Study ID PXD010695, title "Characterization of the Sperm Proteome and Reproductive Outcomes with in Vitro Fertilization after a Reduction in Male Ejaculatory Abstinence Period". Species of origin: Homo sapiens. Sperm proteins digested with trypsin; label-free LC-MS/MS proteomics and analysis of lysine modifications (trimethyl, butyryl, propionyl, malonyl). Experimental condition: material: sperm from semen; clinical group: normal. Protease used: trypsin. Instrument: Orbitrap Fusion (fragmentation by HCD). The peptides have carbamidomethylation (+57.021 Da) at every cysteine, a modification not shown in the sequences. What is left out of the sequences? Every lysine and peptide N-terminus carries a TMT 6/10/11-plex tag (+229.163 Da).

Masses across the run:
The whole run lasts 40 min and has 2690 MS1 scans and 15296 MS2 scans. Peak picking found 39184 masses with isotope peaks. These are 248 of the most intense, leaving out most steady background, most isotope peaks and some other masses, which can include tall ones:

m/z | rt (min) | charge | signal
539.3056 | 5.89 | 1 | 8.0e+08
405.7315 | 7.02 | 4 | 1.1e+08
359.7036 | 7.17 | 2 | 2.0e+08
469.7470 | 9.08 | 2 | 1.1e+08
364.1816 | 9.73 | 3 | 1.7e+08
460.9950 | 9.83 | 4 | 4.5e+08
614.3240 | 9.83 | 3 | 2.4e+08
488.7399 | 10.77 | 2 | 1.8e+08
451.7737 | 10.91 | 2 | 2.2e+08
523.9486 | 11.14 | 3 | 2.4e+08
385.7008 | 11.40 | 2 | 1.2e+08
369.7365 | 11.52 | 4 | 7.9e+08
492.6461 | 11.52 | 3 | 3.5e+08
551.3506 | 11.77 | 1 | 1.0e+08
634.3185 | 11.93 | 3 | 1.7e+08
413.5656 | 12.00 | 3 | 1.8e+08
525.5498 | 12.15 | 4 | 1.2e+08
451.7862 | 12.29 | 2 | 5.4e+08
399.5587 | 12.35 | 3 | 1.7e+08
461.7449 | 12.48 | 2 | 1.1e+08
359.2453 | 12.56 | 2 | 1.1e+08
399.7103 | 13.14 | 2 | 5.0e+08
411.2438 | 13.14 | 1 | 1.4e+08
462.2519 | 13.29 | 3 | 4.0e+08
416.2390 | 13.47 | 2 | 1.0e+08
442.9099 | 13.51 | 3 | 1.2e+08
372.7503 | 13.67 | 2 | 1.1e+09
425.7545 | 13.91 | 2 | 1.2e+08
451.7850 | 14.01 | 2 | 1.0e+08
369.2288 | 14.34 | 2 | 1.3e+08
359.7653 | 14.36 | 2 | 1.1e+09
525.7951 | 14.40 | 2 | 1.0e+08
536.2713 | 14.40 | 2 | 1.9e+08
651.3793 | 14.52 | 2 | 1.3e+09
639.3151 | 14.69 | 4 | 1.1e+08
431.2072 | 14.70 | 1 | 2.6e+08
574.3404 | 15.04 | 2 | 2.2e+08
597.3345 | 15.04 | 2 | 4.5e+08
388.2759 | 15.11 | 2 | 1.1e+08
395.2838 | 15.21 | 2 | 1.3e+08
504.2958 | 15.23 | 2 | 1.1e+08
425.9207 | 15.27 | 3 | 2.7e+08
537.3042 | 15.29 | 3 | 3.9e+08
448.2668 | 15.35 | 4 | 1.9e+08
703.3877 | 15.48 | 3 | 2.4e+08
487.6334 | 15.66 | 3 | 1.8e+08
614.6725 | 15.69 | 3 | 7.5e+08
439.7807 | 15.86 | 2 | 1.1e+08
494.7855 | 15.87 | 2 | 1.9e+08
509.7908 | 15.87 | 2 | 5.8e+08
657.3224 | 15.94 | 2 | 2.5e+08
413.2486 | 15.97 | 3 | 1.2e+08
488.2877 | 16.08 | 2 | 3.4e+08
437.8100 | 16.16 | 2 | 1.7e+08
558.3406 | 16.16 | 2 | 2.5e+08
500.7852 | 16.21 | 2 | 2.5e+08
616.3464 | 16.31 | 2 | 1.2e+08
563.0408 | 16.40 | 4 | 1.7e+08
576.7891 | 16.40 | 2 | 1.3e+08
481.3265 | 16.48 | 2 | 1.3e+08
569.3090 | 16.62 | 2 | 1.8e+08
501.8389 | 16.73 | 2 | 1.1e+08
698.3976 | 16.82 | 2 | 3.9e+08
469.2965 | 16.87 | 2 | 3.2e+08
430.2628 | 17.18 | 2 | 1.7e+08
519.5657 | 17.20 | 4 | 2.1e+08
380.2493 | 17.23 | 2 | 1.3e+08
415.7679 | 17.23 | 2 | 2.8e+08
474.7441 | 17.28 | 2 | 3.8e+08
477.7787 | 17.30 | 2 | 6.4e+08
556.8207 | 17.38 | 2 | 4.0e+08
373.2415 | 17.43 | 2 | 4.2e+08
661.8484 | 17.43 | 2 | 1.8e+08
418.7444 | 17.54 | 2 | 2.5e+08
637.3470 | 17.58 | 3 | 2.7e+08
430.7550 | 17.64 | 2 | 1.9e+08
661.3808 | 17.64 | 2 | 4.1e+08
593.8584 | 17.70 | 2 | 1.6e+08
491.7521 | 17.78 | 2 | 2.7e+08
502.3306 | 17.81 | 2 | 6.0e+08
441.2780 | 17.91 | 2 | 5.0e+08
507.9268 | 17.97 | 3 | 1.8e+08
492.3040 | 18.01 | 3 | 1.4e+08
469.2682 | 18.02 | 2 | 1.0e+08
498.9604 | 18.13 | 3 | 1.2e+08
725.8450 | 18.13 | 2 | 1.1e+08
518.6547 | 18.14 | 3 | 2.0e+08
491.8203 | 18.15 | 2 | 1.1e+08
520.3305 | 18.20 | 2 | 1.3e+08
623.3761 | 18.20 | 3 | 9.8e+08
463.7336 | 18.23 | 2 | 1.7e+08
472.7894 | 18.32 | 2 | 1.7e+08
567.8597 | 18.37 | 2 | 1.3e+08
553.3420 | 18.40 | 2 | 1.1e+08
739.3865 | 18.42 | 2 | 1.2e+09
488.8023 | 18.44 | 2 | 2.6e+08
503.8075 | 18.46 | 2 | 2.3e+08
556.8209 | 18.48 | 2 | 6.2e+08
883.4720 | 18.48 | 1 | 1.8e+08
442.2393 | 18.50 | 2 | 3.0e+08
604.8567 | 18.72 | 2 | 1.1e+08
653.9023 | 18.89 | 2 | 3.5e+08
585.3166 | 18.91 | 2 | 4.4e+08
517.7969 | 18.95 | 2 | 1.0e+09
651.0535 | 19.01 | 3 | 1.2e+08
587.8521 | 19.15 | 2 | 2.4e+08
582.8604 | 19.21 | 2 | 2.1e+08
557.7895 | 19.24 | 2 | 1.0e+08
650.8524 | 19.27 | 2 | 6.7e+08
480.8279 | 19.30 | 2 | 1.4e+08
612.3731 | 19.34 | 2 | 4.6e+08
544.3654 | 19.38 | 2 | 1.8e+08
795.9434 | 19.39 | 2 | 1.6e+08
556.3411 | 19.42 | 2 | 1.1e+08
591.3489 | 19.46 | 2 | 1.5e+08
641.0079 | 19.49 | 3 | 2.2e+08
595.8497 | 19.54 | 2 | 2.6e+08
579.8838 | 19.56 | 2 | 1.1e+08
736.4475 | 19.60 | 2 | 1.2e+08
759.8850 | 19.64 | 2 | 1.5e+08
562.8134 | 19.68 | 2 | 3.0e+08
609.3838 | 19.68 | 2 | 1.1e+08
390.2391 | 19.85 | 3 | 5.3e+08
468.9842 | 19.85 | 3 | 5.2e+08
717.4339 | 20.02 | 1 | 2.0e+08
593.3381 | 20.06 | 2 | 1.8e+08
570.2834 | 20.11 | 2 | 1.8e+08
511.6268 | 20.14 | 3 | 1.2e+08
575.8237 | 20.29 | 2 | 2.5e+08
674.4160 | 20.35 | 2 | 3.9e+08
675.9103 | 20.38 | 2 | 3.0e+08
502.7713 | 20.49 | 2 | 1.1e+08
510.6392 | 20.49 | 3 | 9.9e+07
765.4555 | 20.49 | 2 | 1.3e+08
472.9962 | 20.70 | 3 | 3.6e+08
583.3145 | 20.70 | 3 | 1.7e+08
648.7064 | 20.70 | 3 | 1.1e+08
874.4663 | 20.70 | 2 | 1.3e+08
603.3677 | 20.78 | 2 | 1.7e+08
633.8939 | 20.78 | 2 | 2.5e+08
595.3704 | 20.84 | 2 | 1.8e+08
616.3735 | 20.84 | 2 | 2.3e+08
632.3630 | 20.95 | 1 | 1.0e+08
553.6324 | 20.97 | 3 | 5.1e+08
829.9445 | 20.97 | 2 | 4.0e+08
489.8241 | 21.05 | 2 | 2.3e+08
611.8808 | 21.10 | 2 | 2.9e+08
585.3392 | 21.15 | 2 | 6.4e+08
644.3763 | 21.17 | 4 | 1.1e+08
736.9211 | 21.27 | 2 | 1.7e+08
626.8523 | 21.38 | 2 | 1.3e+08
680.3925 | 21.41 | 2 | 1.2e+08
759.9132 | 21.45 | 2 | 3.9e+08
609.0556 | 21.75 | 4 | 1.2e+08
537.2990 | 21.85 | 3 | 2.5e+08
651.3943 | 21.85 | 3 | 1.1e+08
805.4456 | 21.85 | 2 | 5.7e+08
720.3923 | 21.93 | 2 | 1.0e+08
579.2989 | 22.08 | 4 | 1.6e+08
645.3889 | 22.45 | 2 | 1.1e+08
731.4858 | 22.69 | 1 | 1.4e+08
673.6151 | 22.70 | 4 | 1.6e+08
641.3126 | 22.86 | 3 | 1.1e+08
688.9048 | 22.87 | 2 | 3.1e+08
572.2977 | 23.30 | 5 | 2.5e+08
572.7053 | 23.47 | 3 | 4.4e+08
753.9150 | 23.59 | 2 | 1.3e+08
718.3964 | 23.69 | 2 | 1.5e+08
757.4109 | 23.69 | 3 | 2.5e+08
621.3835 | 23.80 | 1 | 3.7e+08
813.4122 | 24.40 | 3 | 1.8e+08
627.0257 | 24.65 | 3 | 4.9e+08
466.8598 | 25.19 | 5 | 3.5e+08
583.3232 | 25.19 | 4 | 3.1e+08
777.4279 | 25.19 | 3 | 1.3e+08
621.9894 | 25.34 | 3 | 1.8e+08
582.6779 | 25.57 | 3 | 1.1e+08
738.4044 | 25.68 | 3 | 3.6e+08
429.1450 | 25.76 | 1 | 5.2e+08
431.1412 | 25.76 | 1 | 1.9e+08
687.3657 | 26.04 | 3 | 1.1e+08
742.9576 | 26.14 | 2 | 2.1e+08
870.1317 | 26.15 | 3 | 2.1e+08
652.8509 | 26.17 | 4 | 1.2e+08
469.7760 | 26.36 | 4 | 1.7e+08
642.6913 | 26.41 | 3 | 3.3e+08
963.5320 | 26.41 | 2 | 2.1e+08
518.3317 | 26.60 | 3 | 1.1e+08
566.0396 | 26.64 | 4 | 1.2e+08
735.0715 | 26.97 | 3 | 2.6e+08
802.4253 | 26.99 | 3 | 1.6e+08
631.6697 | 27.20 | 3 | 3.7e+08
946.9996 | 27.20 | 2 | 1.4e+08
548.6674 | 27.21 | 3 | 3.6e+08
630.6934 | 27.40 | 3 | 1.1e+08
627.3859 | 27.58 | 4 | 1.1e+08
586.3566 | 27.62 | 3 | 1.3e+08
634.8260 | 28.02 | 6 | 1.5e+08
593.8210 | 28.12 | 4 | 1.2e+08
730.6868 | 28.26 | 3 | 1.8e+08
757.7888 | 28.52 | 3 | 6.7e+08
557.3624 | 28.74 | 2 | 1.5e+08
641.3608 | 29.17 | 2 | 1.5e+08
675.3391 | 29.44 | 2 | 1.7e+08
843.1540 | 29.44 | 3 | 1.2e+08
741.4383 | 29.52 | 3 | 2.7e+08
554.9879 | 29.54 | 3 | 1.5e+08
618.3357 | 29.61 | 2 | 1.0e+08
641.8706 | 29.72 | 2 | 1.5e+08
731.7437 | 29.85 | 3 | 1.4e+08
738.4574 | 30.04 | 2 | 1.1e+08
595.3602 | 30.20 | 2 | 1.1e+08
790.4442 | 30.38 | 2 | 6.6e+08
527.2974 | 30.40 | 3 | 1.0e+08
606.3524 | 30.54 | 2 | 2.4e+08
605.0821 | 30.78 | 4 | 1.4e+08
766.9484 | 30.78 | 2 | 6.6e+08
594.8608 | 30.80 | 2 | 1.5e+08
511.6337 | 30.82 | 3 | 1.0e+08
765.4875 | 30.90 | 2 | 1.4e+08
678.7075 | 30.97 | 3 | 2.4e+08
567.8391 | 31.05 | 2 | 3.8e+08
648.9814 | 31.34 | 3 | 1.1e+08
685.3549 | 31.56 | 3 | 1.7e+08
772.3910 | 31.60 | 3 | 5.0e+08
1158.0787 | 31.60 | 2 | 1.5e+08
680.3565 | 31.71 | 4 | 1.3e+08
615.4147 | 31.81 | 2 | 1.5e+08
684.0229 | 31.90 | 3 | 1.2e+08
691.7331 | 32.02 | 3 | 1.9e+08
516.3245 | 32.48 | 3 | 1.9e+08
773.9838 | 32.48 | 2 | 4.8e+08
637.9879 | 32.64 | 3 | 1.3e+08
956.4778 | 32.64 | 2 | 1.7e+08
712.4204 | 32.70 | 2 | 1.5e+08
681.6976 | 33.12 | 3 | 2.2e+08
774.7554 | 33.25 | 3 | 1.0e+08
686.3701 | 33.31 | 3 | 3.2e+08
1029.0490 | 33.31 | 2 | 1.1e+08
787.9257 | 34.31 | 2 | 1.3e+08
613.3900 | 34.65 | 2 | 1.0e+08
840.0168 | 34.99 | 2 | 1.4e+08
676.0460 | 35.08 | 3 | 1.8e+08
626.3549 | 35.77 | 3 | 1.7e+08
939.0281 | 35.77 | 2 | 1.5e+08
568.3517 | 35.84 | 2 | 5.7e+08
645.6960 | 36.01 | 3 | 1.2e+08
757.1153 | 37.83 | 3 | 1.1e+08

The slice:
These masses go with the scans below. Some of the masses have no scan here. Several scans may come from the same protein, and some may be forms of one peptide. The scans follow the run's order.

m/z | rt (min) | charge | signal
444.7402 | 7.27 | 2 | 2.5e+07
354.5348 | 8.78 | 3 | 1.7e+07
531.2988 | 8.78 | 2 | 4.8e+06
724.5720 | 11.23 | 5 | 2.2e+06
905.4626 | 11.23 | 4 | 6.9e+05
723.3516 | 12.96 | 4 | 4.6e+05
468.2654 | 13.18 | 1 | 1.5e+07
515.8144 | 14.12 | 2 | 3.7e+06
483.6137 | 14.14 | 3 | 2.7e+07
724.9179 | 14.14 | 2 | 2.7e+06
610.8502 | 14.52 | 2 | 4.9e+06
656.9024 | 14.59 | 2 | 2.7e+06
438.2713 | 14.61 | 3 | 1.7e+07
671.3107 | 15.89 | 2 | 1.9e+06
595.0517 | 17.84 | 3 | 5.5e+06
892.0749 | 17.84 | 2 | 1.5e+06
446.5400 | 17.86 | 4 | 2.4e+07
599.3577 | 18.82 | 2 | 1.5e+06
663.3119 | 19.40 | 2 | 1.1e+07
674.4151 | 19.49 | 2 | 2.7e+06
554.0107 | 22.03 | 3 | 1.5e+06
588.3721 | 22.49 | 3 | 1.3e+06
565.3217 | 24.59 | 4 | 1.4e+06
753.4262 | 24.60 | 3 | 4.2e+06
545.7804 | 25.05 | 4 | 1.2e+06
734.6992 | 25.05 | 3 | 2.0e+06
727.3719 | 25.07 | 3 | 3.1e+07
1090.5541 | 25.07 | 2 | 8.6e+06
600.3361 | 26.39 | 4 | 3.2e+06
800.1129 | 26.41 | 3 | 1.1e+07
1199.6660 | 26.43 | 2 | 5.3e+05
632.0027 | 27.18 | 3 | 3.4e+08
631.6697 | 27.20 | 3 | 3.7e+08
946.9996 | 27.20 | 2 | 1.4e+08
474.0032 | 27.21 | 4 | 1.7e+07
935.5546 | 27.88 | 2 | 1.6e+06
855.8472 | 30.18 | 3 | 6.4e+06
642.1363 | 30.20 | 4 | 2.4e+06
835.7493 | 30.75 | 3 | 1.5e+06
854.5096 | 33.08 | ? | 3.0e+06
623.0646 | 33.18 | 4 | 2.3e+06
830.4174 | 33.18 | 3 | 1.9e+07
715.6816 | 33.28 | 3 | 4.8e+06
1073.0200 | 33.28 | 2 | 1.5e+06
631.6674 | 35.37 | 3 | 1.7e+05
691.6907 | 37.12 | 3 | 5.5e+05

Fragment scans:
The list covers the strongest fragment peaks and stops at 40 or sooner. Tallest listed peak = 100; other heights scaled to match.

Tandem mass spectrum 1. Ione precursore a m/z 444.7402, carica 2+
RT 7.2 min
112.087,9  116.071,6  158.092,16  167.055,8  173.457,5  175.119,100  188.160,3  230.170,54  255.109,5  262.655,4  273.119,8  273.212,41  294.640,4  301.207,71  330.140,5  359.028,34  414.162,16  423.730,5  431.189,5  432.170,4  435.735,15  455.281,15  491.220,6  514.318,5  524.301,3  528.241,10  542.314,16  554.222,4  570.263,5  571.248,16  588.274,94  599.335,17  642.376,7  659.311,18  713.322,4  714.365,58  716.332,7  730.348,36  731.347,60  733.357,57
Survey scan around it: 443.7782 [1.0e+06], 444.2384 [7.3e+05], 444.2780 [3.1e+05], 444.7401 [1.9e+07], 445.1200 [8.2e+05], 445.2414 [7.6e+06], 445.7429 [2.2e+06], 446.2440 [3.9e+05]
Candidate peptides:
#1 APGSGDR 0.99
Peak annotations: immonium R-NH3 112.087; y1-NH3 158.092; y1 175.119; cleaved tag 230.170; y2-NH3 273.119; a1 273.212; y6++ 294.640; b1 301.207; y3-NH3 330.140; int(PGSGD) 414.162; p-H2O++ 435.735; b3 455.281; y5 491.220; a4 514.318; b4-H2O 524.301; b4 542.314; y6-H2O 570.263; y6-NH3 571.248; y6 588.274; b5 599.335; b6 714.365

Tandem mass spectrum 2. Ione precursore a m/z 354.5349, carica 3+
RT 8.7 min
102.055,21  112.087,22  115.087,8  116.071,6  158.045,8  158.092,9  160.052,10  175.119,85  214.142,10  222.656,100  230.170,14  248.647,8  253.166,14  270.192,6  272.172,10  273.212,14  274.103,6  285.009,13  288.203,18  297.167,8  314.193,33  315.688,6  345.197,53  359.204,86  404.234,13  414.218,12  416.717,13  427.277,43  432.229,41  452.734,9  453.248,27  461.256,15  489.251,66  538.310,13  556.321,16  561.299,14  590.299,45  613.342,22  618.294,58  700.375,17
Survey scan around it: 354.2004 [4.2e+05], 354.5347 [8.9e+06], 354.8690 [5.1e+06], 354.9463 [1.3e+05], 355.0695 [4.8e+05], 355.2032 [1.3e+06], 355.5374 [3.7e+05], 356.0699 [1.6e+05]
Candidate peptides:
#1 DSGELRR 0.99
Peak annotations: immonium E 102.055; immonium R-NH3 112.087; y1-NH3 158.092; y1 175.119; y3-NH3++ 214.142; y3++ 222.656; cleaved tag 230.170; int(LR) 270.192; int(SGE) 274.103; y2-NH3 314.193; y5++ 315.688; b1 345.197; y6++ 359.204; a2 404.234; b2-H2O 414.218; y3-NH3 427.277; b2 432.229; a3 461.256; b3 489.251; y4-NH3 556.321; a4 590.299; y5-NH3 613.342; b4 618.294; y6-NH3 700.375

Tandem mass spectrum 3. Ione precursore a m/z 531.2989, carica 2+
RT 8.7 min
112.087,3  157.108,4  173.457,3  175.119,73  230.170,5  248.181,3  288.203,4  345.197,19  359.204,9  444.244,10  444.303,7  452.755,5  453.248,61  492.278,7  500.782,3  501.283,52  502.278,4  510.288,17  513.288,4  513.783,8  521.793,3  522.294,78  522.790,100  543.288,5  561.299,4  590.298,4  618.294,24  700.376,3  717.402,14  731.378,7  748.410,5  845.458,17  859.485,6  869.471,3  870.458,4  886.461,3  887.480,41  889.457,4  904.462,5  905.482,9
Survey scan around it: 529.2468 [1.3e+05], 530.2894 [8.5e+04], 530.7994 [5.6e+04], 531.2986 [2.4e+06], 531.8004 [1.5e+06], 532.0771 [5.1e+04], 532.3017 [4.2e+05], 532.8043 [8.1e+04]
Same neutral mass as scan 2, in a different charge state and at about the same time. Shared peaks include that scan's b1, b4, y1 and y6++.
Candidate peptides:
#1 DSGELRR 0.75
Peak annotations: immonium R-NH3 112.087; y1-H2O 157.108; y1 175.119; cleaved tag 230.170; b1 345.197; y6++ 359.204; b6++ 444.244; y3 444.303; p-H2O++ 522.294; p-NH3++ 522.790; a4 590.298; b4 618.294; y6-NH3 700.376; y6 717.402; b5 731.378; a6 859.485; b6-H2O 869.471; b6-NH3 870.458; b6 887.480

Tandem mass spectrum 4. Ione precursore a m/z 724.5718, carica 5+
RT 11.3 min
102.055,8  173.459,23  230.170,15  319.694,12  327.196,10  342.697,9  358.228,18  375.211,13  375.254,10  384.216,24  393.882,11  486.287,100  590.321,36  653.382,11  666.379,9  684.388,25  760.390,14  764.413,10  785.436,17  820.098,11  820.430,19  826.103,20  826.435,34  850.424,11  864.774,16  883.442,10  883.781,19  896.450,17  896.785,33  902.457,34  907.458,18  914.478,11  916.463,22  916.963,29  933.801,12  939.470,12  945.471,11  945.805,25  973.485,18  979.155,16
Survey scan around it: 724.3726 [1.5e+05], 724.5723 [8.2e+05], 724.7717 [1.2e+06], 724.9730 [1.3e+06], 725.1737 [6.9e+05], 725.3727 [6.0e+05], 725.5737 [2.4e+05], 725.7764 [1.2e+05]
Candidate peptides:
#1 QQPTTEGGDGETKPSQGPADGSRPEPQRPR 0.90
Peak annotations: immonium E 102.055; cleaved tag 230.170; y5++ 327.196; b1 358.228; y10+++ 393.882; b2 486.287; y10++ 590.321; y5 653.382; b4-H2O 666.379; b4 684.388; y14++ 760.390; y6-H2O 764.413; b5 785.436; y21+++ 826.103; y21+++ isotope 826.435; y23+++ 883.442; y23+++ isotope 883.781; y24+++ 902.457; y17-H2O++ 907.458; b6 914.478; y17++ 916.463; y17++ isotope 916.963; y25+++ 945.471; y25+++ isotope 945.805; y26+++ 979.155

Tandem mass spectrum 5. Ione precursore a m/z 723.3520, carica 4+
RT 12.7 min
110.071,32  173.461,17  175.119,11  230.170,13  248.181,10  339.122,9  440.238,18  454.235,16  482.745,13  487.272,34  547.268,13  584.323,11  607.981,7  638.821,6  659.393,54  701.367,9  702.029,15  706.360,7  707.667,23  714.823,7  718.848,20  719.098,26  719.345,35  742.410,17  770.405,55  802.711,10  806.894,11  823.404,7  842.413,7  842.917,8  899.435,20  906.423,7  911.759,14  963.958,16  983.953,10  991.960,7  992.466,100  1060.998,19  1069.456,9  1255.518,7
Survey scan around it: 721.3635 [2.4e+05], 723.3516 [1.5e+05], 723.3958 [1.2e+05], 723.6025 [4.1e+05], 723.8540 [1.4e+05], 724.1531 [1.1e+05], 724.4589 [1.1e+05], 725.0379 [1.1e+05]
Candidate peptides: unidentified

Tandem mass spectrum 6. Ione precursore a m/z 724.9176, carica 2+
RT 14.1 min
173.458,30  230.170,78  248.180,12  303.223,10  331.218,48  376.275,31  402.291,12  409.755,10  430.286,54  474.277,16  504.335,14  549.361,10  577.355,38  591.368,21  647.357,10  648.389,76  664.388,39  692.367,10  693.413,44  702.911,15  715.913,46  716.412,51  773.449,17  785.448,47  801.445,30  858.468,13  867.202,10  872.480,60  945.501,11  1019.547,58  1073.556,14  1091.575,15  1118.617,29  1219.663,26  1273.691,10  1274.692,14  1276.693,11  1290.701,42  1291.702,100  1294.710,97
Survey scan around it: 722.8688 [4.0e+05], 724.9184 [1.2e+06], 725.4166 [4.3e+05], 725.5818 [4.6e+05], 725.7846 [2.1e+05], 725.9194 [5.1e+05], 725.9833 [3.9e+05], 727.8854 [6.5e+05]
Candidate peptides:
#1 TVFSHGSQK 0.99
Peak annotations: cleaved tag 230.170; a1 303.223; b1 331.218; y1 376.275; a2 402.291; b2 430.286; y2 504.335; a3 549.361; b3 577.355; y3 591.368; y4 648.389; b4 664.388; p-H2O++ 715.913; p-H2O++ isotope 716.412; a5 773.449; y5 785.448; b5 801.445; b6 858.468; y6 872.480; b7 945.501; y7 1019.547; b8 1073.556; y8 1118.617

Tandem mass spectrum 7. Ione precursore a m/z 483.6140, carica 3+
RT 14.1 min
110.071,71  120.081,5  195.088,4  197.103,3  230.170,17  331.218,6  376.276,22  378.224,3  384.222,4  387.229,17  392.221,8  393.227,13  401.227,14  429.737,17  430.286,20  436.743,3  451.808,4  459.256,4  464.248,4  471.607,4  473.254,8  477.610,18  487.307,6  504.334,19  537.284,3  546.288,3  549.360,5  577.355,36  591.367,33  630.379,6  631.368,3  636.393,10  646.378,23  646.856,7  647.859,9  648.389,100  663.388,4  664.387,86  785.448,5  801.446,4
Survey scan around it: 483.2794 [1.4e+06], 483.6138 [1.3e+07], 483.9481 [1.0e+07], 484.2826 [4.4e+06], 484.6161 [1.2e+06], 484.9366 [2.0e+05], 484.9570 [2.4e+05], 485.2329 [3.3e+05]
Same neutral mass as scan 6, at another charge and at about the same time. Shared peaks include scan 6's b3, b4, b5, y1, y2, y3, y4 and y5.
Candidate peptides:
#1 TVFSHGSQK 0.99
Peak annotations: immonium H 110.071; immonium F 120.081; int(HG) 195.088; cleaved tag 230.170; b1 331.218; y1 376.276; y5-H2O++ 384.222; b5-H2O++ 392.221; y5++ 393.227; b5++ 401.227; b6++ 429.737; b2 430.286; y6++ 436.743; b7-H2O++ 464.248; b7++ 473.254; p-H2O+++ 477.610; y2-NH3 487.307; y2 504.334; b8++ 537.284; a3 549.360; b3 577.355; y3 591.367; y4-H2O 630.379; y4-NH3 631.368; a4 636.393; b4-H2O 646.378; y4 648.389; b4 664.387; y5 785.448; b5 801.446

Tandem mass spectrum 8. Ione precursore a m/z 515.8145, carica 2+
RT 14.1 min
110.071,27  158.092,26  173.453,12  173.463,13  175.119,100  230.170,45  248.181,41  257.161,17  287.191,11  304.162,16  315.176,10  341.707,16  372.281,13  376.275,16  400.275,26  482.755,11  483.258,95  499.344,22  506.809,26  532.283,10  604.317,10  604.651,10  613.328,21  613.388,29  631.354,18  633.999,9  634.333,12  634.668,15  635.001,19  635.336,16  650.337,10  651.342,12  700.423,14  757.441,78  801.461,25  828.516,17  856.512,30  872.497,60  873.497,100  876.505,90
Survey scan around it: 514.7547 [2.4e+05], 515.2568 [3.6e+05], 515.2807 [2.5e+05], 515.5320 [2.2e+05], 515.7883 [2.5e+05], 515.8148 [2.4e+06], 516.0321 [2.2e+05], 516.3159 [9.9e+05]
Candidate peptides:
#1 GIVNSGVR 0.99
Peak annotations: y1-NH3 158.092; y1 175.119; cleaved tag 230.170; y2-NH3 257.161; b1 287.191; a2 372.281; b2 400.275; b3 499.344; p-H2O++ 506.809; y5 532.283; b4 613.388; y6 631.354; b5 700.423; b6 757.441; a7 828.516; b7 856.512

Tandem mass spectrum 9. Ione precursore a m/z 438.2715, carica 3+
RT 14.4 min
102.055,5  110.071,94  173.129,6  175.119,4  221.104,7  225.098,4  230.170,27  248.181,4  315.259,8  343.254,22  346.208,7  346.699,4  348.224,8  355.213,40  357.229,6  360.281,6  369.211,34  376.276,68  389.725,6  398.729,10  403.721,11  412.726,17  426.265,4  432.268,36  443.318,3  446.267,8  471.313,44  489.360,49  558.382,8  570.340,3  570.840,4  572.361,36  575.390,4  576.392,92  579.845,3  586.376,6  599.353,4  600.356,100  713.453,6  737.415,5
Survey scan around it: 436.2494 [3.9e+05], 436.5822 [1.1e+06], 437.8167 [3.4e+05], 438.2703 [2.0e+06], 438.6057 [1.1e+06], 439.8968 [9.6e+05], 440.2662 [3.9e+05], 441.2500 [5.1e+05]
Candidate peptides:
#1 IQEHSIK 0.99
Peak annotations: immonium E 102.055; immonium H 110.071; int(HS) 225.098; cleaved tag 230.170; a1 315.259; b1 343.254; y4-H2O++ 348.224; y4++ 357.229; b4++ 369.211; y1 376.276; b5-H2O++ 403.721; b5++ 412.726; p-H2O+++ 432.268; a2 443.318; b2 471.313; y2 489.360; y3-H2O 558.382; a3 572.361; y3 576.392; b3 600.356; y4 713.453; b4 737.415

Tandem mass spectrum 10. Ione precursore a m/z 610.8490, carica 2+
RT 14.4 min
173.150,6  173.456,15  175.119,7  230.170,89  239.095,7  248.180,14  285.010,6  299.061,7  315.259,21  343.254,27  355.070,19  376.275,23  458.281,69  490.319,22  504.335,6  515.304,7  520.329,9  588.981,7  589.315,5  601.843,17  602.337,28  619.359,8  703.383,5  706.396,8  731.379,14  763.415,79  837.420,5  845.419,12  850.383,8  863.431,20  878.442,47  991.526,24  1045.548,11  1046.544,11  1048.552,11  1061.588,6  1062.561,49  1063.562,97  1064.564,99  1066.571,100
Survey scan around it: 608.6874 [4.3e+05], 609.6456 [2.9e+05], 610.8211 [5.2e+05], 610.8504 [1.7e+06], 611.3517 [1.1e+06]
Candidate peptides:
#1 IDGSENK 0.99
Peak annotations: cleaved tag 230.170; a1 315.259; b1 343.254; y1 376.275; b2 458.281; y2 490.319; b3 515.304; p-H2O++ 601.843; b4 602.337; y3 619.359; a5 703.383; y4 706.396; b5 731.379; y5 763.415; b6 845.419; y6 878.442

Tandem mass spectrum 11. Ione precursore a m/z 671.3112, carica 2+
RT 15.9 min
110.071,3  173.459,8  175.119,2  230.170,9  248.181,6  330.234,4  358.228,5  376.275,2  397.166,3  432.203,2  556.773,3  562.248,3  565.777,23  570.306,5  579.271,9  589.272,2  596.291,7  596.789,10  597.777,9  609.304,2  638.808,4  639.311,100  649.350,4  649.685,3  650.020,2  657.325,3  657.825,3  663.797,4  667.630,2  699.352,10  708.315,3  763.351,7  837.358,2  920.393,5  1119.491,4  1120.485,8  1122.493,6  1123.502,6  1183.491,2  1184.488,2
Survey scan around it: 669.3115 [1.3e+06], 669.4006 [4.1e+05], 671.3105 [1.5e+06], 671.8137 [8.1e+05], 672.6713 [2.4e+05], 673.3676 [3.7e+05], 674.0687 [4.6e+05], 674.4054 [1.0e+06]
Candidate peptides:
#1 QM[Oxidation]EEPCRF 0.90
Peak annotations: cleaved tag 230.170; a1 330.234; b1 358.228; y4-NH3 562.248; b3-CH4SO 570.306; y4 579.271; p-CH4SO++ 639.311; b4-CH4SO 699.352; y5 708.315; b4 763.351; y6 837.358; y7-CH4SO 920.393

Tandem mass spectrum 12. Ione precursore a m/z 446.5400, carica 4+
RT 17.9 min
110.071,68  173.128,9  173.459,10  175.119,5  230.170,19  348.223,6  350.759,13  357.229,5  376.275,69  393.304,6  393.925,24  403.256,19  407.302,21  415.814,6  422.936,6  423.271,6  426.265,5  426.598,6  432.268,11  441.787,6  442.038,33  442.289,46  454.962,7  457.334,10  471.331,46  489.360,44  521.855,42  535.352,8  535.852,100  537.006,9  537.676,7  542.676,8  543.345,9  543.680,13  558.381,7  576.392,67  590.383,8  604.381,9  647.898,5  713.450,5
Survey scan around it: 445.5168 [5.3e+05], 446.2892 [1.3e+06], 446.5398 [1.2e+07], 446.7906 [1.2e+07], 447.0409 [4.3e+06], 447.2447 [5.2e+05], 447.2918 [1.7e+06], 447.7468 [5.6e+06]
Relative to scan 9, the neutral mass is about 470.34 Da heavier. Recurring here: scan 9's y1, y2, y3, y4 and y4++. Moved by the same mass, divided by the ion's charge: that scan's b4++ to 604.381 (b6++ here), b5++ to 647.898 (b7++ here).
Candidate peptides:
#1 LKIQEHSIK 0.99
Peak annotations: immonium H 110.071; cleaved tag 230.170; y4-H2O++ 348.223; b2++ 350.759; y4++ 357.229; y1 376.275; b6+++ 403.256; b3++ 407.302; b7+++ 432.268; p-H2O++++ 442.038; p-NH3++++ 442.289; b4++ 471.331; y2 489.360; b5++ 535.852; y3-H2O 558.381; y3 576.392; b6++ 604.381; b7++ 647.898; y4 713.450

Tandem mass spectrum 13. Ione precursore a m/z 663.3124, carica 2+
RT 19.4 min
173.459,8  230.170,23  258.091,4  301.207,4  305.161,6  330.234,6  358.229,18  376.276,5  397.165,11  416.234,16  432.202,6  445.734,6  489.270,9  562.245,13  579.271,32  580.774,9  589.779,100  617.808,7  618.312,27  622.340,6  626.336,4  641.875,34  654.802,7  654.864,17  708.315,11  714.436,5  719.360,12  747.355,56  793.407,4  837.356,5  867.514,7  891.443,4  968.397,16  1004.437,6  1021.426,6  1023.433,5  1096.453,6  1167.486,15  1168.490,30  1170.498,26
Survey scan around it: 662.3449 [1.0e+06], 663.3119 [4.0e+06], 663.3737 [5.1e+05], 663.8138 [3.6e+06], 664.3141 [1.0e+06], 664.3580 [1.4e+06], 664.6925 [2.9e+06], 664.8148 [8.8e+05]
Against scan 11, this peptide measures about 16.00 Da lighter. Recurring here: that scan's b1, y4, y5 and y6. Shifted by that mass: that scan's b4 to 747.355.
Candidate peptides:
#1 QMEEPCRF 0.99
Peak annotations: cleaved tag 230.170; y2-NH3 305.161; a1 330.234; b1 358.229; b2 489.270; y4-NH3 562.245; y4 579.271; b7++ 580.774; b3 618.312; p-NH3++ 654.802; y5 708.315; a4 719.360; b4 747.355; y6 837.356; y7 968.397; b6 1004.437

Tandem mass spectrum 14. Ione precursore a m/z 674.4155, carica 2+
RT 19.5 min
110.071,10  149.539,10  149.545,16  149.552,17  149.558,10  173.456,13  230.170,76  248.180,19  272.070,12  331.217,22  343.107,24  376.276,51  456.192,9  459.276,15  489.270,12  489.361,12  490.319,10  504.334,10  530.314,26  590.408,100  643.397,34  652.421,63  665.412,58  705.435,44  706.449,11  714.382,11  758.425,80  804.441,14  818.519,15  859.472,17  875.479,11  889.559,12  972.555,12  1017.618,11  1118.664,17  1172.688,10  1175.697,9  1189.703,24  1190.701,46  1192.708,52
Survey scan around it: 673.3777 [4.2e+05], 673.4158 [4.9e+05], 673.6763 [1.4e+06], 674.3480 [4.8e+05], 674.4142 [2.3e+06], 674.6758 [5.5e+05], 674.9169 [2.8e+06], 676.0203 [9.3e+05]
Candidate peptides:
#1 TQALN[Deamidated]TLK 0.99
Peak annotations: cleaved tag 230.170; b1 331.217; y1 376.276; b2 459.276; y2 489.361; b3 530.314; y3 590.408; b4 643.397; p-H2O++ 665.412; y4 705.435; b5 758.425; y5 818.519; b6 859.472; y6 889.559; b7 972.555; y7 1017.618

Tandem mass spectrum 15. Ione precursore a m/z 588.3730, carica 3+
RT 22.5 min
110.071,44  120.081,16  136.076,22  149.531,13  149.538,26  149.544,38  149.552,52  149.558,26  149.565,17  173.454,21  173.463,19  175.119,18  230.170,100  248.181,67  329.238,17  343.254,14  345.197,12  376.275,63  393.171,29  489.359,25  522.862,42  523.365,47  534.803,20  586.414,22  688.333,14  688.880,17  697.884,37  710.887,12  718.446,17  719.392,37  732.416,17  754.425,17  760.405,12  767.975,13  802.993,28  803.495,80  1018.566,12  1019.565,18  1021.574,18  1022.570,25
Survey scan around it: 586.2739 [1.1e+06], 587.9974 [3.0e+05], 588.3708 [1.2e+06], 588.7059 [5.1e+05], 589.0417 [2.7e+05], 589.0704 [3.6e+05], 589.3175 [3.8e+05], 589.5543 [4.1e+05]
Candidate peptides:
#1 VQFDTKPLK 0.99
Peak annotations: immonium F 120.081; cleaved tag 230.170; b1 329.238; y1 376.275; y2 489.359; y5++ 522.862; y5++ isotope 523.365; y3 586.414; b4 719.392

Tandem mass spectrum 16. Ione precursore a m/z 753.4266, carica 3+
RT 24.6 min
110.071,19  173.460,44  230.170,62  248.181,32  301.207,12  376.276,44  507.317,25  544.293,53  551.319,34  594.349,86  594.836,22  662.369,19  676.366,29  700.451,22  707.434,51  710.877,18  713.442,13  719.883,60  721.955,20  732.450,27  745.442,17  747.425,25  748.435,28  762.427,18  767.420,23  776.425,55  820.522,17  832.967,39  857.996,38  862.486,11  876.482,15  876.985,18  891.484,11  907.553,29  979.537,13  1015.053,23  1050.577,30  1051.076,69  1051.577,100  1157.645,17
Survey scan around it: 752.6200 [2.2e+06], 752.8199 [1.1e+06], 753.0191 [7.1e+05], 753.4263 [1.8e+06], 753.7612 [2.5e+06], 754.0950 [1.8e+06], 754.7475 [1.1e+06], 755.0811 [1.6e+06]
Candidate peptides:
#1 AQDKAESYSLISMK 0.99
Peak annotations: cleaved tag 230.170; b1 301.207; y1 376.276; y2 507.317; b3 544.293; b6++ 551.319; y3 594.349; b7++ 594.836; b8++ 676.366; y4 707.434; b9-H2O++ 710.877; b9++ 719.883; p-H2O+++ 747.425; b10-H2O++ 767.420; b10++ 776.425; y5 820.522; b11++ 832.967; y11++ 857.996; b12++ 876.482; b12++ isotope 876.985; y6 907.553; y13++ 979.537; y8 1157.645

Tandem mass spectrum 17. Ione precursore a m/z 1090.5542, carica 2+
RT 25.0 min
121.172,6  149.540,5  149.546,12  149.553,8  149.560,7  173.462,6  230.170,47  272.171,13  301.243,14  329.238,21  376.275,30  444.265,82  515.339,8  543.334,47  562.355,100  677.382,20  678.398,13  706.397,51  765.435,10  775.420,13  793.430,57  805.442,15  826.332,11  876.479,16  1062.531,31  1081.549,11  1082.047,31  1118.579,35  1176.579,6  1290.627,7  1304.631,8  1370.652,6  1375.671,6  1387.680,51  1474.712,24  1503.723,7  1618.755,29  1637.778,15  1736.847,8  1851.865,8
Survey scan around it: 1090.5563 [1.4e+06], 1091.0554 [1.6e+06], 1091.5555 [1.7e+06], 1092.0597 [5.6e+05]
Candidate peptides:
#1 VDVYSPGDNQAQDWK 0.99
Peak annotations: cleaved tag 230.170; a1 301.243; b1 329.238; y1 376.275; b2 444.265; a3 515.339; b3 543.334; y2 562.355; y3 677.382; a4 678.398; b4 706.397; a5 765.435; b5-H2O 775.420; b5 793.430; y4 805.442; y5 876.479; b8 1062.531; p-H2O++ 1081.549; p-NH3++ 1082.047; y7 1118.579; b9 1176.579; y9 1290.627; b10 1304.631; y10-NH3 1370.652; b11 1375.671; y10 1387.680; y11 1474.712; b12 1503.723; b13 1618.755; y12 1637.778; y13 1736.847; y14 1851.865

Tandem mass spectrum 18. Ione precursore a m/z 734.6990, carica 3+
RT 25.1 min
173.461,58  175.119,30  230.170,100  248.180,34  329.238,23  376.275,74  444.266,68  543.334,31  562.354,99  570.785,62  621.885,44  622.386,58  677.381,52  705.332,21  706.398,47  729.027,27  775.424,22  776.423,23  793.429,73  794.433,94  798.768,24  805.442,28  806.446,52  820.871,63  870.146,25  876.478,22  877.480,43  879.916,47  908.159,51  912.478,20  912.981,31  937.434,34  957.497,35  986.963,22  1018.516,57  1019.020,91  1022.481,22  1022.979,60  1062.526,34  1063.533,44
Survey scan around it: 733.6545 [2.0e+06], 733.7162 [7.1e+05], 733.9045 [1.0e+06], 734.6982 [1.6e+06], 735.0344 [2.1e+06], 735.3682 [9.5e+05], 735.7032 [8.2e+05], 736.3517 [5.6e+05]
Candidate peptides: not identified

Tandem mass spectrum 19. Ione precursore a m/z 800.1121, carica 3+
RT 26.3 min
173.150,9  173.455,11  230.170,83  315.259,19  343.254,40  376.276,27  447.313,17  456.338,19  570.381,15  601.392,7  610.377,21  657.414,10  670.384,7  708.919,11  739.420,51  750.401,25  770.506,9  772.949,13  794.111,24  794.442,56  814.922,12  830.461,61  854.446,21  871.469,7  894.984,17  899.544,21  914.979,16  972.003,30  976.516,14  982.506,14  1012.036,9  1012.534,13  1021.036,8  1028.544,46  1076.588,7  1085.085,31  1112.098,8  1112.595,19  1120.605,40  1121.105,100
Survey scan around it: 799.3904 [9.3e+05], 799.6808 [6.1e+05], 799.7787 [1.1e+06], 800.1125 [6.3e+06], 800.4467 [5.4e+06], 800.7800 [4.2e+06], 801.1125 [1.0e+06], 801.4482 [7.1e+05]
Candidate peptides:
#1 LLNSLECKQDEYAK 0.99
Peak annotations: cleaved tag 230.170; a1 315.259; b1 343.254; y1 376.276; y2 447.313; b2 456.338; b3 570.381; y3 610.377; b4 657.414; y7++ 670.384; b8++ 708.919; y4 739.420; y8++ 750.401; b9++ 772.949; p-H2O+++ 794.111; p-NH3+++ 794.442; y9++ 814.922; b10++ 830.461; y5 854.446; y10++ 871.469; b11++ 894.984; b6 899.544; y11++ 914.979; y12++ 972.003; b12++ 976.516; y6 982.506; b13++ 1012.036; b13++ isotope 1012.534; y13++ 1028.544

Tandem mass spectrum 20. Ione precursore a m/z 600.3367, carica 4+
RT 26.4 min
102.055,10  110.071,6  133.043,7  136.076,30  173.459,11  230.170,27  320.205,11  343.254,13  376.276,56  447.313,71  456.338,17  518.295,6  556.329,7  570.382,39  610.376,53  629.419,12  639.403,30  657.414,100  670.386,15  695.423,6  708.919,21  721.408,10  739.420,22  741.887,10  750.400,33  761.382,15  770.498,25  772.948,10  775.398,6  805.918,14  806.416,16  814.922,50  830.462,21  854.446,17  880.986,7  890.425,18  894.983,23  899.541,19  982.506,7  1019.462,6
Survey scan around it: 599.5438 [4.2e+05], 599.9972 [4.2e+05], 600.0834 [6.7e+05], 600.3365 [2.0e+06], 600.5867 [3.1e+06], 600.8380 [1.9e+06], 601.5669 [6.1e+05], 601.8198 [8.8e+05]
The same neutral mass as scan 19, in a different charge state and at about the same time. Shared peaks include that scan's y2, y3, y4, y5, y6, y7++, y8++ and y9++.
Candidate peptides:
#1 LLNSLECKQDEYAK 0.99
Peak annotations: immonium E 102.055; immonium C(cam) 133.043; immonium Y 136.076; cleaved tag 230.170; b1 343.254; y1 376.276; y2 447.313; b2 456.338; int(CK) 518.295; b3 570.382; y3 610.376; a4 629.419; b4-H2O 639.403; b4 657.414; y7++ 670.386; b8++ 708.919; y4-H2O 721.408; y4 739.420; y8-NH3++ 741.887; y8++ 750.400; int(CKQD) 761.382; b5 770.498; b9++ 772.948; int(ECKQ) 775.398; y9-H2O++ 805.918; y9-NH3++ 806.416; y9++ 814.922; b10++ 830.462; y5 854.446; b11++ 894.983; b6 899.541; y6 982.506

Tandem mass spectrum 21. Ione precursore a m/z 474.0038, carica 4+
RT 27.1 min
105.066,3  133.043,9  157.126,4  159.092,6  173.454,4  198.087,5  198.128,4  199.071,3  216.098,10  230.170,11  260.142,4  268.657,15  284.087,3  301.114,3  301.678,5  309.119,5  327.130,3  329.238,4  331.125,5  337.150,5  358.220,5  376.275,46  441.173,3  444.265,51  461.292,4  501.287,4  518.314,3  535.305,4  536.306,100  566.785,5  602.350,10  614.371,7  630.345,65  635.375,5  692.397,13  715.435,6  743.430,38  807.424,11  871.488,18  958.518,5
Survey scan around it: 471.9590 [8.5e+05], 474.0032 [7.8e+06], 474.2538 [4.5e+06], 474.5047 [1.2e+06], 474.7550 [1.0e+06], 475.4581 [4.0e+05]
Candidate peptides:
#1 VDWLQSQN[Deamidated]GVCK 0.99
Peak annotations: immonium C(cam) 133.043; immonium W 159.092; int(QS-H2O) 198.087; int(QS) 216.098; cleaved tag 230.170; y2-NH3++ 260.142; y2++ 268.657; int(QN[Deamidated]G) 301.114; b1 329.238; int(SQN[Deamidated]) 331.125; y1 376.275; b2 444.265; y2 536.306; y8-H2O++ 566.785; a3 602.350; b3 630.345; y3 635.375; y4 692.397; a4 715.435; b4 743.430; y5 807.424; b5 871.488; b6 958.518

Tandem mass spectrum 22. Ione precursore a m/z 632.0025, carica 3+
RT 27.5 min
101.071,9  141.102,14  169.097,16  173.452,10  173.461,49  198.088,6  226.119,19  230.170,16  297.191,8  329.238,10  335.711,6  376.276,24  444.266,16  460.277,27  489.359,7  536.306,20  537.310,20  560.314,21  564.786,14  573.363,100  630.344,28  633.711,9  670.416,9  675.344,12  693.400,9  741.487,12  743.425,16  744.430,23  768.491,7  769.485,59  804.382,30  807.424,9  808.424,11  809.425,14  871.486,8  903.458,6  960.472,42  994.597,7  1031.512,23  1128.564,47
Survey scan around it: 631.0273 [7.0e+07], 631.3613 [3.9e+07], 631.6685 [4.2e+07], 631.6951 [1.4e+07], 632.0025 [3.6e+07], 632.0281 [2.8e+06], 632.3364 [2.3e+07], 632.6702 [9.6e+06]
Candidate peptides:
#1 VDWLQSQN[Deamidated]GVCK with an M+1 precursor 0.90
Peak annotations: immonium Q 101.071; cleaved tag 230.170; b1 329.238; y1 376.276; b2 444.266; y2 536.306; y2 isotope 537.310; b3 630.344; b4 743.425; b4 isotope 744.430; y5 807.424; y5 isotope 808.424; b5 871.486

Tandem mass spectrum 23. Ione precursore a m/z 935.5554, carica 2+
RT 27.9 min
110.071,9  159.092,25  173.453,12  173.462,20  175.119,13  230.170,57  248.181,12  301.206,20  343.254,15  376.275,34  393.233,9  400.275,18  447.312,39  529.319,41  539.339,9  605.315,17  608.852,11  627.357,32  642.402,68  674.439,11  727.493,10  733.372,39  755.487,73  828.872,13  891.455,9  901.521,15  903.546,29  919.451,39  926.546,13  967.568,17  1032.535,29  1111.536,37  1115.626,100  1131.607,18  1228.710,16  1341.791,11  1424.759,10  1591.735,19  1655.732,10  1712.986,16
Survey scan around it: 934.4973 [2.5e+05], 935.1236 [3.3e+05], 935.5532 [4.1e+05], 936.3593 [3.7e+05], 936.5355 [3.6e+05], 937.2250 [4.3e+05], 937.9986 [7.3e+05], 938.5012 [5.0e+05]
Candidate peptides:
#1 AVELLPDGTANLAK 0.99
Peak annotations: cleaved tag 230.170; b1 301.206; y1 376.275; b2 400.275; y2 447.312; b3 529.319; b4 642.402; y4 674.439; a5 727.493; b5 755.487; y7 903.546; p-H2O++ 926.546; b7 967.568; y9 1115.626; y10 1228.710; y11 1341.791

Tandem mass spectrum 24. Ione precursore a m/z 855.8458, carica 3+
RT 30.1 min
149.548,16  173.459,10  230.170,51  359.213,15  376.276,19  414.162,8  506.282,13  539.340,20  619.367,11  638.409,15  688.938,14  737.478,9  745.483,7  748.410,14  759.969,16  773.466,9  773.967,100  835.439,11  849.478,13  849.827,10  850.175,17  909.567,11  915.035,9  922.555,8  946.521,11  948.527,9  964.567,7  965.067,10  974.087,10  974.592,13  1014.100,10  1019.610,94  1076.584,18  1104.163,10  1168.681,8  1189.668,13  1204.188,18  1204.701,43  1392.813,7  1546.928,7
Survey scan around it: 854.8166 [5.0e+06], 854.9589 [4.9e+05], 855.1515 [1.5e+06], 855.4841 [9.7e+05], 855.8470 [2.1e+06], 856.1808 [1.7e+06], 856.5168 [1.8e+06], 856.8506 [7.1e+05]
Candidate peptides:
#1 EFIESLQLKPGQVVYK 0.99
Peak annotations: cleaved tag 230.170; b1 359.213; y1 376.276; b2 506.282; y2 539.340; b3 619.367; y3 638.409; y8++ 688.938; y4 737.478; y9++ 745.483; b4 748.410; b9++ 773.967; b5 835.439; p-NH3+++ 850.175; y12++ 909.567; b12++ 915.035; y6 922.555; b6 948.527; b13++ 964.567; b13++ isotope 965.067; y13++ 974.087; y13++ isotope 974.592; b14++ 1014.100; y7 1019.610; b7 1076.584; y15++ 1104.163; b8 1189.668; b9 1546.928

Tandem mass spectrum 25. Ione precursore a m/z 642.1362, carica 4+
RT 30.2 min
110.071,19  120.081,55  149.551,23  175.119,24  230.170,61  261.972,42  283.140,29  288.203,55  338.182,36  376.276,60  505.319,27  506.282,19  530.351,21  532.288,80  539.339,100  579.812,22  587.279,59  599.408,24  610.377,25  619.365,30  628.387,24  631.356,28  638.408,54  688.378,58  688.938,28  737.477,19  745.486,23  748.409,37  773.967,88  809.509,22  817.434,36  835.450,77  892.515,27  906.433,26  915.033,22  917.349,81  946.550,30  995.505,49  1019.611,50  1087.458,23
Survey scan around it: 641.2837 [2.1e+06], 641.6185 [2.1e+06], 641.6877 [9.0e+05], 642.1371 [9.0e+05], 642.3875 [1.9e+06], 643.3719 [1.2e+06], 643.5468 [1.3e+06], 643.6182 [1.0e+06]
The same neutral mass as scan 24, at another charge and at about the same time. Shared peaks include that scan's b12++, y1, y2, y3, y4, y7, y8++ and y9++.
Candidate peptides:
#1 EFIESLQLKPGQVVYK 0.99
Peak annotations: immonium F 120.081; cleaved tag 230.170; int(PGQ) 283.140; y1 376.276; b2 506.282; y2 539.339; int(QLK) 599.408; b3 619.365; y3 638.408; y8++ 688.938; y4 737.477; y9++ 745.486; b4 748.409; b9++ 773.967; y10++ 809.509; b5-H2O 817.434; b12++ 915.033; y7 1019.611

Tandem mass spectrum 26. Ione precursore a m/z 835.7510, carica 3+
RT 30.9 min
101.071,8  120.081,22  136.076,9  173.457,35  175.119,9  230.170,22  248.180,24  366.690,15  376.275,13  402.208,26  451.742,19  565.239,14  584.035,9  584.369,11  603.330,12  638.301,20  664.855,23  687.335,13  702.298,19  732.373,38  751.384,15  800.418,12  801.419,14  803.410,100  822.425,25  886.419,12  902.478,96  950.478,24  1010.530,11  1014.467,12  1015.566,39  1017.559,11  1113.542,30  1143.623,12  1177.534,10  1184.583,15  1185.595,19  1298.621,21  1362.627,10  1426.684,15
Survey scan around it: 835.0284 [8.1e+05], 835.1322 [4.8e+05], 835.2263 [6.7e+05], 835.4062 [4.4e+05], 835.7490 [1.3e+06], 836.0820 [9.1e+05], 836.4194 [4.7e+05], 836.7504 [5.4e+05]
Candidate peptides:
#1 GTGSAEAVLQNAYQAIHNEM[Oxidation]R 0.99
Peak annotations: immonium Q 101.071; immonium Y 136.076; y1 175.119; cleaved tag 230.170; y4 565.239; b5 603.330; y5-CH4SO 638.301; y5 702.298; b6 732.373; y6-CH4SO 751.384; b7 803.410; y7-CH4SO 822.425; y7 886.419; b8 902.478; y8-CH4SO 950.478; b9 1015.566; y9-CH4SO 1113.542; b10 1143.623; y9 1177.534; y10-CH4SO 1184.583; y10-CH4SO isotope 1185.595; y11-CH4SO 1298.621; y11 1362.627; y12-CH4SO 1426.684

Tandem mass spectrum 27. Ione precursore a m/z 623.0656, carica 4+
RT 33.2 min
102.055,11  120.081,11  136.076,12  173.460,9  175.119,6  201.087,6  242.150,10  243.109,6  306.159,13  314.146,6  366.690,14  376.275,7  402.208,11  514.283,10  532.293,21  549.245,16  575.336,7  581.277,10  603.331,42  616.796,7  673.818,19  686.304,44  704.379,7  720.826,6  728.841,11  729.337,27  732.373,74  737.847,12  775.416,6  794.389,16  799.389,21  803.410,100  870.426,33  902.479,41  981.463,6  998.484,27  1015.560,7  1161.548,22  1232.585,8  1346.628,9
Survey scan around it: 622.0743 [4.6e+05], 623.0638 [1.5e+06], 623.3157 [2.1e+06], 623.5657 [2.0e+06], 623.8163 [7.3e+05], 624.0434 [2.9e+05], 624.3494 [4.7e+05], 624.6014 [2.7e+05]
Against scan 26, the neutral mass is about 16.00 Da lighter. Shared peaks include that scan's b5, b6, b7, b8, b9 and y1. Moved by the same mass: scan 26's y4 to 549.245, y5 to 686.304, y7 to 870.426, y9 to 1161.548, y11 to 1346.628.
Candidate peptides:
#1 GTGSAEAVLQNAYQAIHNEMR 0.99
Peak annotations: immonium E 102.055; immonium Y 136.076; y1 175.119; int(AE) 201.087; int(LQ) 242.150; int(QN) 243.109; y2 306.159; int(QNA) 314.146; b4-H2O 514.283; b4 532.293; y4 549.245; a5 575.336; y9++ 581.277; b5 603.331; y10++ 616.796; y11++ 673.818; y5 686.304; a6 704.379; y12-H2O++ 728.841; y12-NH3++ 729.337; b6 732.373; y12++ 737.847; a7 775.416; y13++ 794.389; y6 799.389; b7 803.410; y7 870.426; b8 902.479; y8-NH3 981.463; y8 998.484; b9 1015.560; y9 1161.548; y10 1232.585; y11 1346.628

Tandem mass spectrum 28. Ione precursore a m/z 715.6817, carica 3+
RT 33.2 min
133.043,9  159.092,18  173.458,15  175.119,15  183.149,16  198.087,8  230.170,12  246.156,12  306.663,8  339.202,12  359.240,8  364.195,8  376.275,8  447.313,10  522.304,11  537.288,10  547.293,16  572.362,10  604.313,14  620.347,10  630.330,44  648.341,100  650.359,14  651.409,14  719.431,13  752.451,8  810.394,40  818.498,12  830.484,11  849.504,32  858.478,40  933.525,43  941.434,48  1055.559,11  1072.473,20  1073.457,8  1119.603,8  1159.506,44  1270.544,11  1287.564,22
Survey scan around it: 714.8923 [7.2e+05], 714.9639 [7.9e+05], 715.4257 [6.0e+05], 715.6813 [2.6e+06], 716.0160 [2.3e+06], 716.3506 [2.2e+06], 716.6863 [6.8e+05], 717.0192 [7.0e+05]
Candidate peptides:
#1 DTTTPIQSMMCQYLAR 0.99
Peak annotations: immonium C(cam) 133.043; y1 175.119; cleaved tag 230.170; y2 246.156; int(PIQ) 339.202; y3 359.240; y4 522.304; b3 547.293; a4 620.347; b4-H2O 630.330; b4 648.341; y5 650.359; y6 810.394; a6 830.484; b6 858.478; y7 941.434; b8-H2O 1055.559; y8 1072.473; y9 1159.506; y10-NH3 1270.544; y10 1287.564

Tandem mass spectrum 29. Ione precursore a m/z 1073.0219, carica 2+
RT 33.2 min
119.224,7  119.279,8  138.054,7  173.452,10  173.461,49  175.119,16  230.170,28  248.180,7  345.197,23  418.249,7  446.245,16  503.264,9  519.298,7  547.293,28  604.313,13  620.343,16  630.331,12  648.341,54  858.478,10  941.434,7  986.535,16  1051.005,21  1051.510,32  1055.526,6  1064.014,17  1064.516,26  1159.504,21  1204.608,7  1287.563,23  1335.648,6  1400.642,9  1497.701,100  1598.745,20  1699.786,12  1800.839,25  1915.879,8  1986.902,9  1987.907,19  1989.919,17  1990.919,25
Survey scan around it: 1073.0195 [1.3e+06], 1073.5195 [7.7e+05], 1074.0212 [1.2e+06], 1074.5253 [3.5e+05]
Same neutral mass as scan 28, in a different charge state and at about the same time. Shared peaks include scan 28's b3, b4, b6, y1, y7, y9 and y10.
Candidate peptides:
#1 DTTTPIQSMMCQYLAR 0.99
Peak annotations: y1 175.119; cleaved tag 230.170; b1 345.197; a2 418.249; b2 446.245; a3 519.298; b3 547.293; a4 620.343; b4-H2O 630.331; b4 648.341; b6 858.478; y7 941.434; b7 986.535; p-H2O++ 1064.014; p-NH3++ 1064.516; y9 1159.504; b9 1204.608; y10 1287.563; b10 1335.648; y11 1400.642; y12 1497.701; y13 1598.745; y14 1699.786; y15 1800.839

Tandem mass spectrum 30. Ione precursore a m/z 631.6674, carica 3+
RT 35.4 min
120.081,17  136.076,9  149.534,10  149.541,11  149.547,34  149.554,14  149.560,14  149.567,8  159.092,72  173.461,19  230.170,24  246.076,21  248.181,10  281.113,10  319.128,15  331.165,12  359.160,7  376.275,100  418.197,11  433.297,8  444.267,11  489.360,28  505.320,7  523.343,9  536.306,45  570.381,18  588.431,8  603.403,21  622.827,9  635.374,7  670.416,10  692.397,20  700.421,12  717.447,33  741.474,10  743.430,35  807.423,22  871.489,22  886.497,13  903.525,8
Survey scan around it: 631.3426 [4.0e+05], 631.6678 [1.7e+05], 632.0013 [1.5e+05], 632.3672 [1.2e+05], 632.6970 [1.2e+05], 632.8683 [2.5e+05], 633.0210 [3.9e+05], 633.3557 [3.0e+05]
Same neutral mass as scan 21, at another charge, but 8 min later. Recurring here: scan 21's b2, b4, b5, y1, y2, y3, y4 and y5.
Candidate peptides:
#1 VDWLQSQN[Deamidated]GVCK 0.99
Peak annotations: immonium W 159.092; cleaved tag 230.170; y1 376.275; b2 444.267; y2 536.306; y3 635.374; y4 692.397; b4 743.430; y5 807.423; b5 871.489

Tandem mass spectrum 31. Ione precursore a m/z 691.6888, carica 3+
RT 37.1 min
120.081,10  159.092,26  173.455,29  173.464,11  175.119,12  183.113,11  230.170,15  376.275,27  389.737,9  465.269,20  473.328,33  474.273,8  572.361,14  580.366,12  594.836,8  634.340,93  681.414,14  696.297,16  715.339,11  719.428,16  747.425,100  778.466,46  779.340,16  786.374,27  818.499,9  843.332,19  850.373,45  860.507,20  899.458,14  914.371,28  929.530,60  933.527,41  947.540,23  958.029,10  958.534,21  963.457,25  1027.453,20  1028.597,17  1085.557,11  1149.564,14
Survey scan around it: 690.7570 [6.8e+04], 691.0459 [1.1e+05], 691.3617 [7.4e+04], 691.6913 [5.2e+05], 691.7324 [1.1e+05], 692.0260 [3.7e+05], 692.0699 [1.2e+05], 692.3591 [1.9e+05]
Candidate peptides:
#1 FAADIISVLAM[Oxidation]TM[Oxidation]SGER 0.99
Peak annotations: immonium F 120.081; y1 175.119; cleaved tag 230.170; b4 634.340; y6 696.297; a5 719.428; b5 747.425; y7-CH4SO 779.340; y7 843.332; y8-CH4SO 850.373; b6 860.507; y8 914.371; b7-H2O 929.530; b7 947.540; y9-CH4SO 963.457; y9 1027.453; b8-H2O 1028.597

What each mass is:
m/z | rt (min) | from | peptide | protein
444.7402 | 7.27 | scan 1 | APGSGDR | AKAP3
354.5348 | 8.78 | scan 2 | DSGELRR | ARMC12
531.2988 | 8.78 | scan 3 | DSGELRR (uncertain) | ARMC12, if the peptide is right
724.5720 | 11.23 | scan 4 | QQPTTEGGDGETKPSQGPADGSRPEPQRPR | YBX2
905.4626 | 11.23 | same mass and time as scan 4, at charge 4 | QQPTTEGGDGETKPSQGPADGSRPEPQRPR | YBX2
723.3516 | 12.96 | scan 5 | not assigned | -
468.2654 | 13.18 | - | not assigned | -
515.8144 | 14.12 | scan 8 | GIVNSGVR | PSMD2
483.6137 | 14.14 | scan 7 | TVFSHGSQK | AKAP3
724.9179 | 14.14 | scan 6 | TVFSHGSQK | AKAP3
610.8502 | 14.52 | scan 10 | IDGSENK | AKAP3
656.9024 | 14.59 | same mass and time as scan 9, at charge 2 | IQEHSIK | ARMC12
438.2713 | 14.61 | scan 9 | IQEHSIK | ARMC12
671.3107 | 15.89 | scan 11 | QM[Oxidation]EEPCRF | PAEP
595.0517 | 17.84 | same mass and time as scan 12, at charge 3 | LKIQEHSIK | ARMC12
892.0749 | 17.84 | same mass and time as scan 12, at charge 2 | LKIQEHSIK | ARMC12
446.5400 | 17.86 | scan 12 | LKIQEHSIK | ARMC12
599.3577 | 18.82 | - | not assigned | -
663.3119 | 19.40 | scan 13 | QMEEPCRF | PAEP
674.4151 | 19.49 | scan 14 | TQALN[Deamidated]TLK | ARMC12
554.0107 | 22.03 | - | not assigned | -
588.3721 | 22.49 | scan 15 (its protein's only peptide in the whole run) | VQFDTKPLK | ZNFX1 (rests on one peptide)
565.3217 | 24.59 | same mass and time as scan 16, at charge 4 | AQDKAESYSLISMK | AKAP3
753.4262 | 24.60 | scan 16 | AQDKAESYSLISMK | AKAP3
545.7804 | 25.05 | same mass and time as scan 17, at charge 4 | VDVYSPGDNQAQDWK | AKAP3
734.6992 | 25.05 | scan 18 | not assigned | -
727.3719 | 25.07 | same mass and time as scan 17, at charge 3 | VDVYSPGDNQAQDWK | AKAP3
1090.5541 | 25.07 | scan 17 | VDVYSPGDNQAQDWK | AKAP3
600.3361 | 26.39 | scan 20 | LLNSLECKQDEYAK | ARMC12
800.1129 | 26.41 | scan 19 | LLNSLECKQDEYAK | ARMC12
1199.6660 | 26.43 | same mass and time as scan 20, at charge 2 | LLNSLECKQDEYAK | ARMC12
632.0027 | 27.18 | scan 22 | VDWLQSQN[Deamidated]GVCK with an M+1 precursor | AKAP3
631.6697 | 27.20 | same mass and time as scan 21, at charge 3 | VDWLQSQN[Deamidated]GVCK | AKAP3
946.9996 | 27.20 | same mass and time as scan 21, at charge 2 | VDWLQSQN[Deamidated]GVCK | AKAP3
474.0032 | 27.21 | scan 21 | VDWLQSQN[Deamidated]GVCK | AKAP3
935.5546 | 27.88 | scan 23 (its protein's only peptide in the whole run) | AVELLPDGTANLAK | CCDC22 (rests on one peptide)
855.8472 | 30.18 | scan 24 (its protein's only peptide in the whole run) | EFIESLQLKPGQVVYK | ZDHHC3 (rests on one peptide)
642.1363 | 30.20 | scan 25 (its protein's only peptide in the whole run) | EFIESLQLKPGQVVYK | ZDHHC3 (rests on one peptide)
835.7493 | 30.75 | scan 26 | GTGSAEAVLQNAYQAIHNEM[Oxidation]R | AKAP3
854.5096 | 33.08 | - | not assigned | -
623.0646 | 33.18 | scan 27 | GTGSAEAVLQNAYQAIHNEMR | AKAP3
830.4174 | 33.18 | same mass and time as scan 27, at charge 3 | GTGSAEAVLQNAYQAIHNEMR | AKAP3
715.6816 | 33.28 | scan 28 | DTTTPIQSMMCQYLAR | PAEP
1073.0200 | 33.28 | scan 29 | DTTTPIQSMMCQYLAR | PAEP
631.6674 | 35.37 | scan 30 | VDWLQSQN[Deamidated]GVCK | AKAP3
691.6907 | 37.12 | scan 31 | FAADIISVLAM[Oxidation]TM[Oxidation]SGER | PSMD2

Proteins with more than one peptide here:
- Scans 1, 6, 7, 10, 16, 17, 21, 22, 26, 27 and 30: 7 peptides of A-kinase anchor protein 3 (AKAP3, O75969). These scans cover residues 5-31, 147-153, 195-201, 361-369, 397-410 and 722-742 of its 853 residues.
- Scans 2, 9, 12, 14, 19 and 20: 5 peptides of Armadillo repeat-containing protein 12 (ARMC12, Q5T9G4). These scans cover residues 66-86, 128-135 and 145-153 of its 340 residues. Scan 3 may belong here too.
- Scans 8 and 31: 2 peptides of 26S proteasome non-ATPase regulatory subunit 2 (PSMD2, Q13200). These scans cover residues 121-137 and 449-456 of its 908 residues.
- Scans 11, 13, 28 and 29: 2 peptides of Glycodelin (PAEP, P09466). These scans cover residues 127-142 and 173-180 of its 180 residues.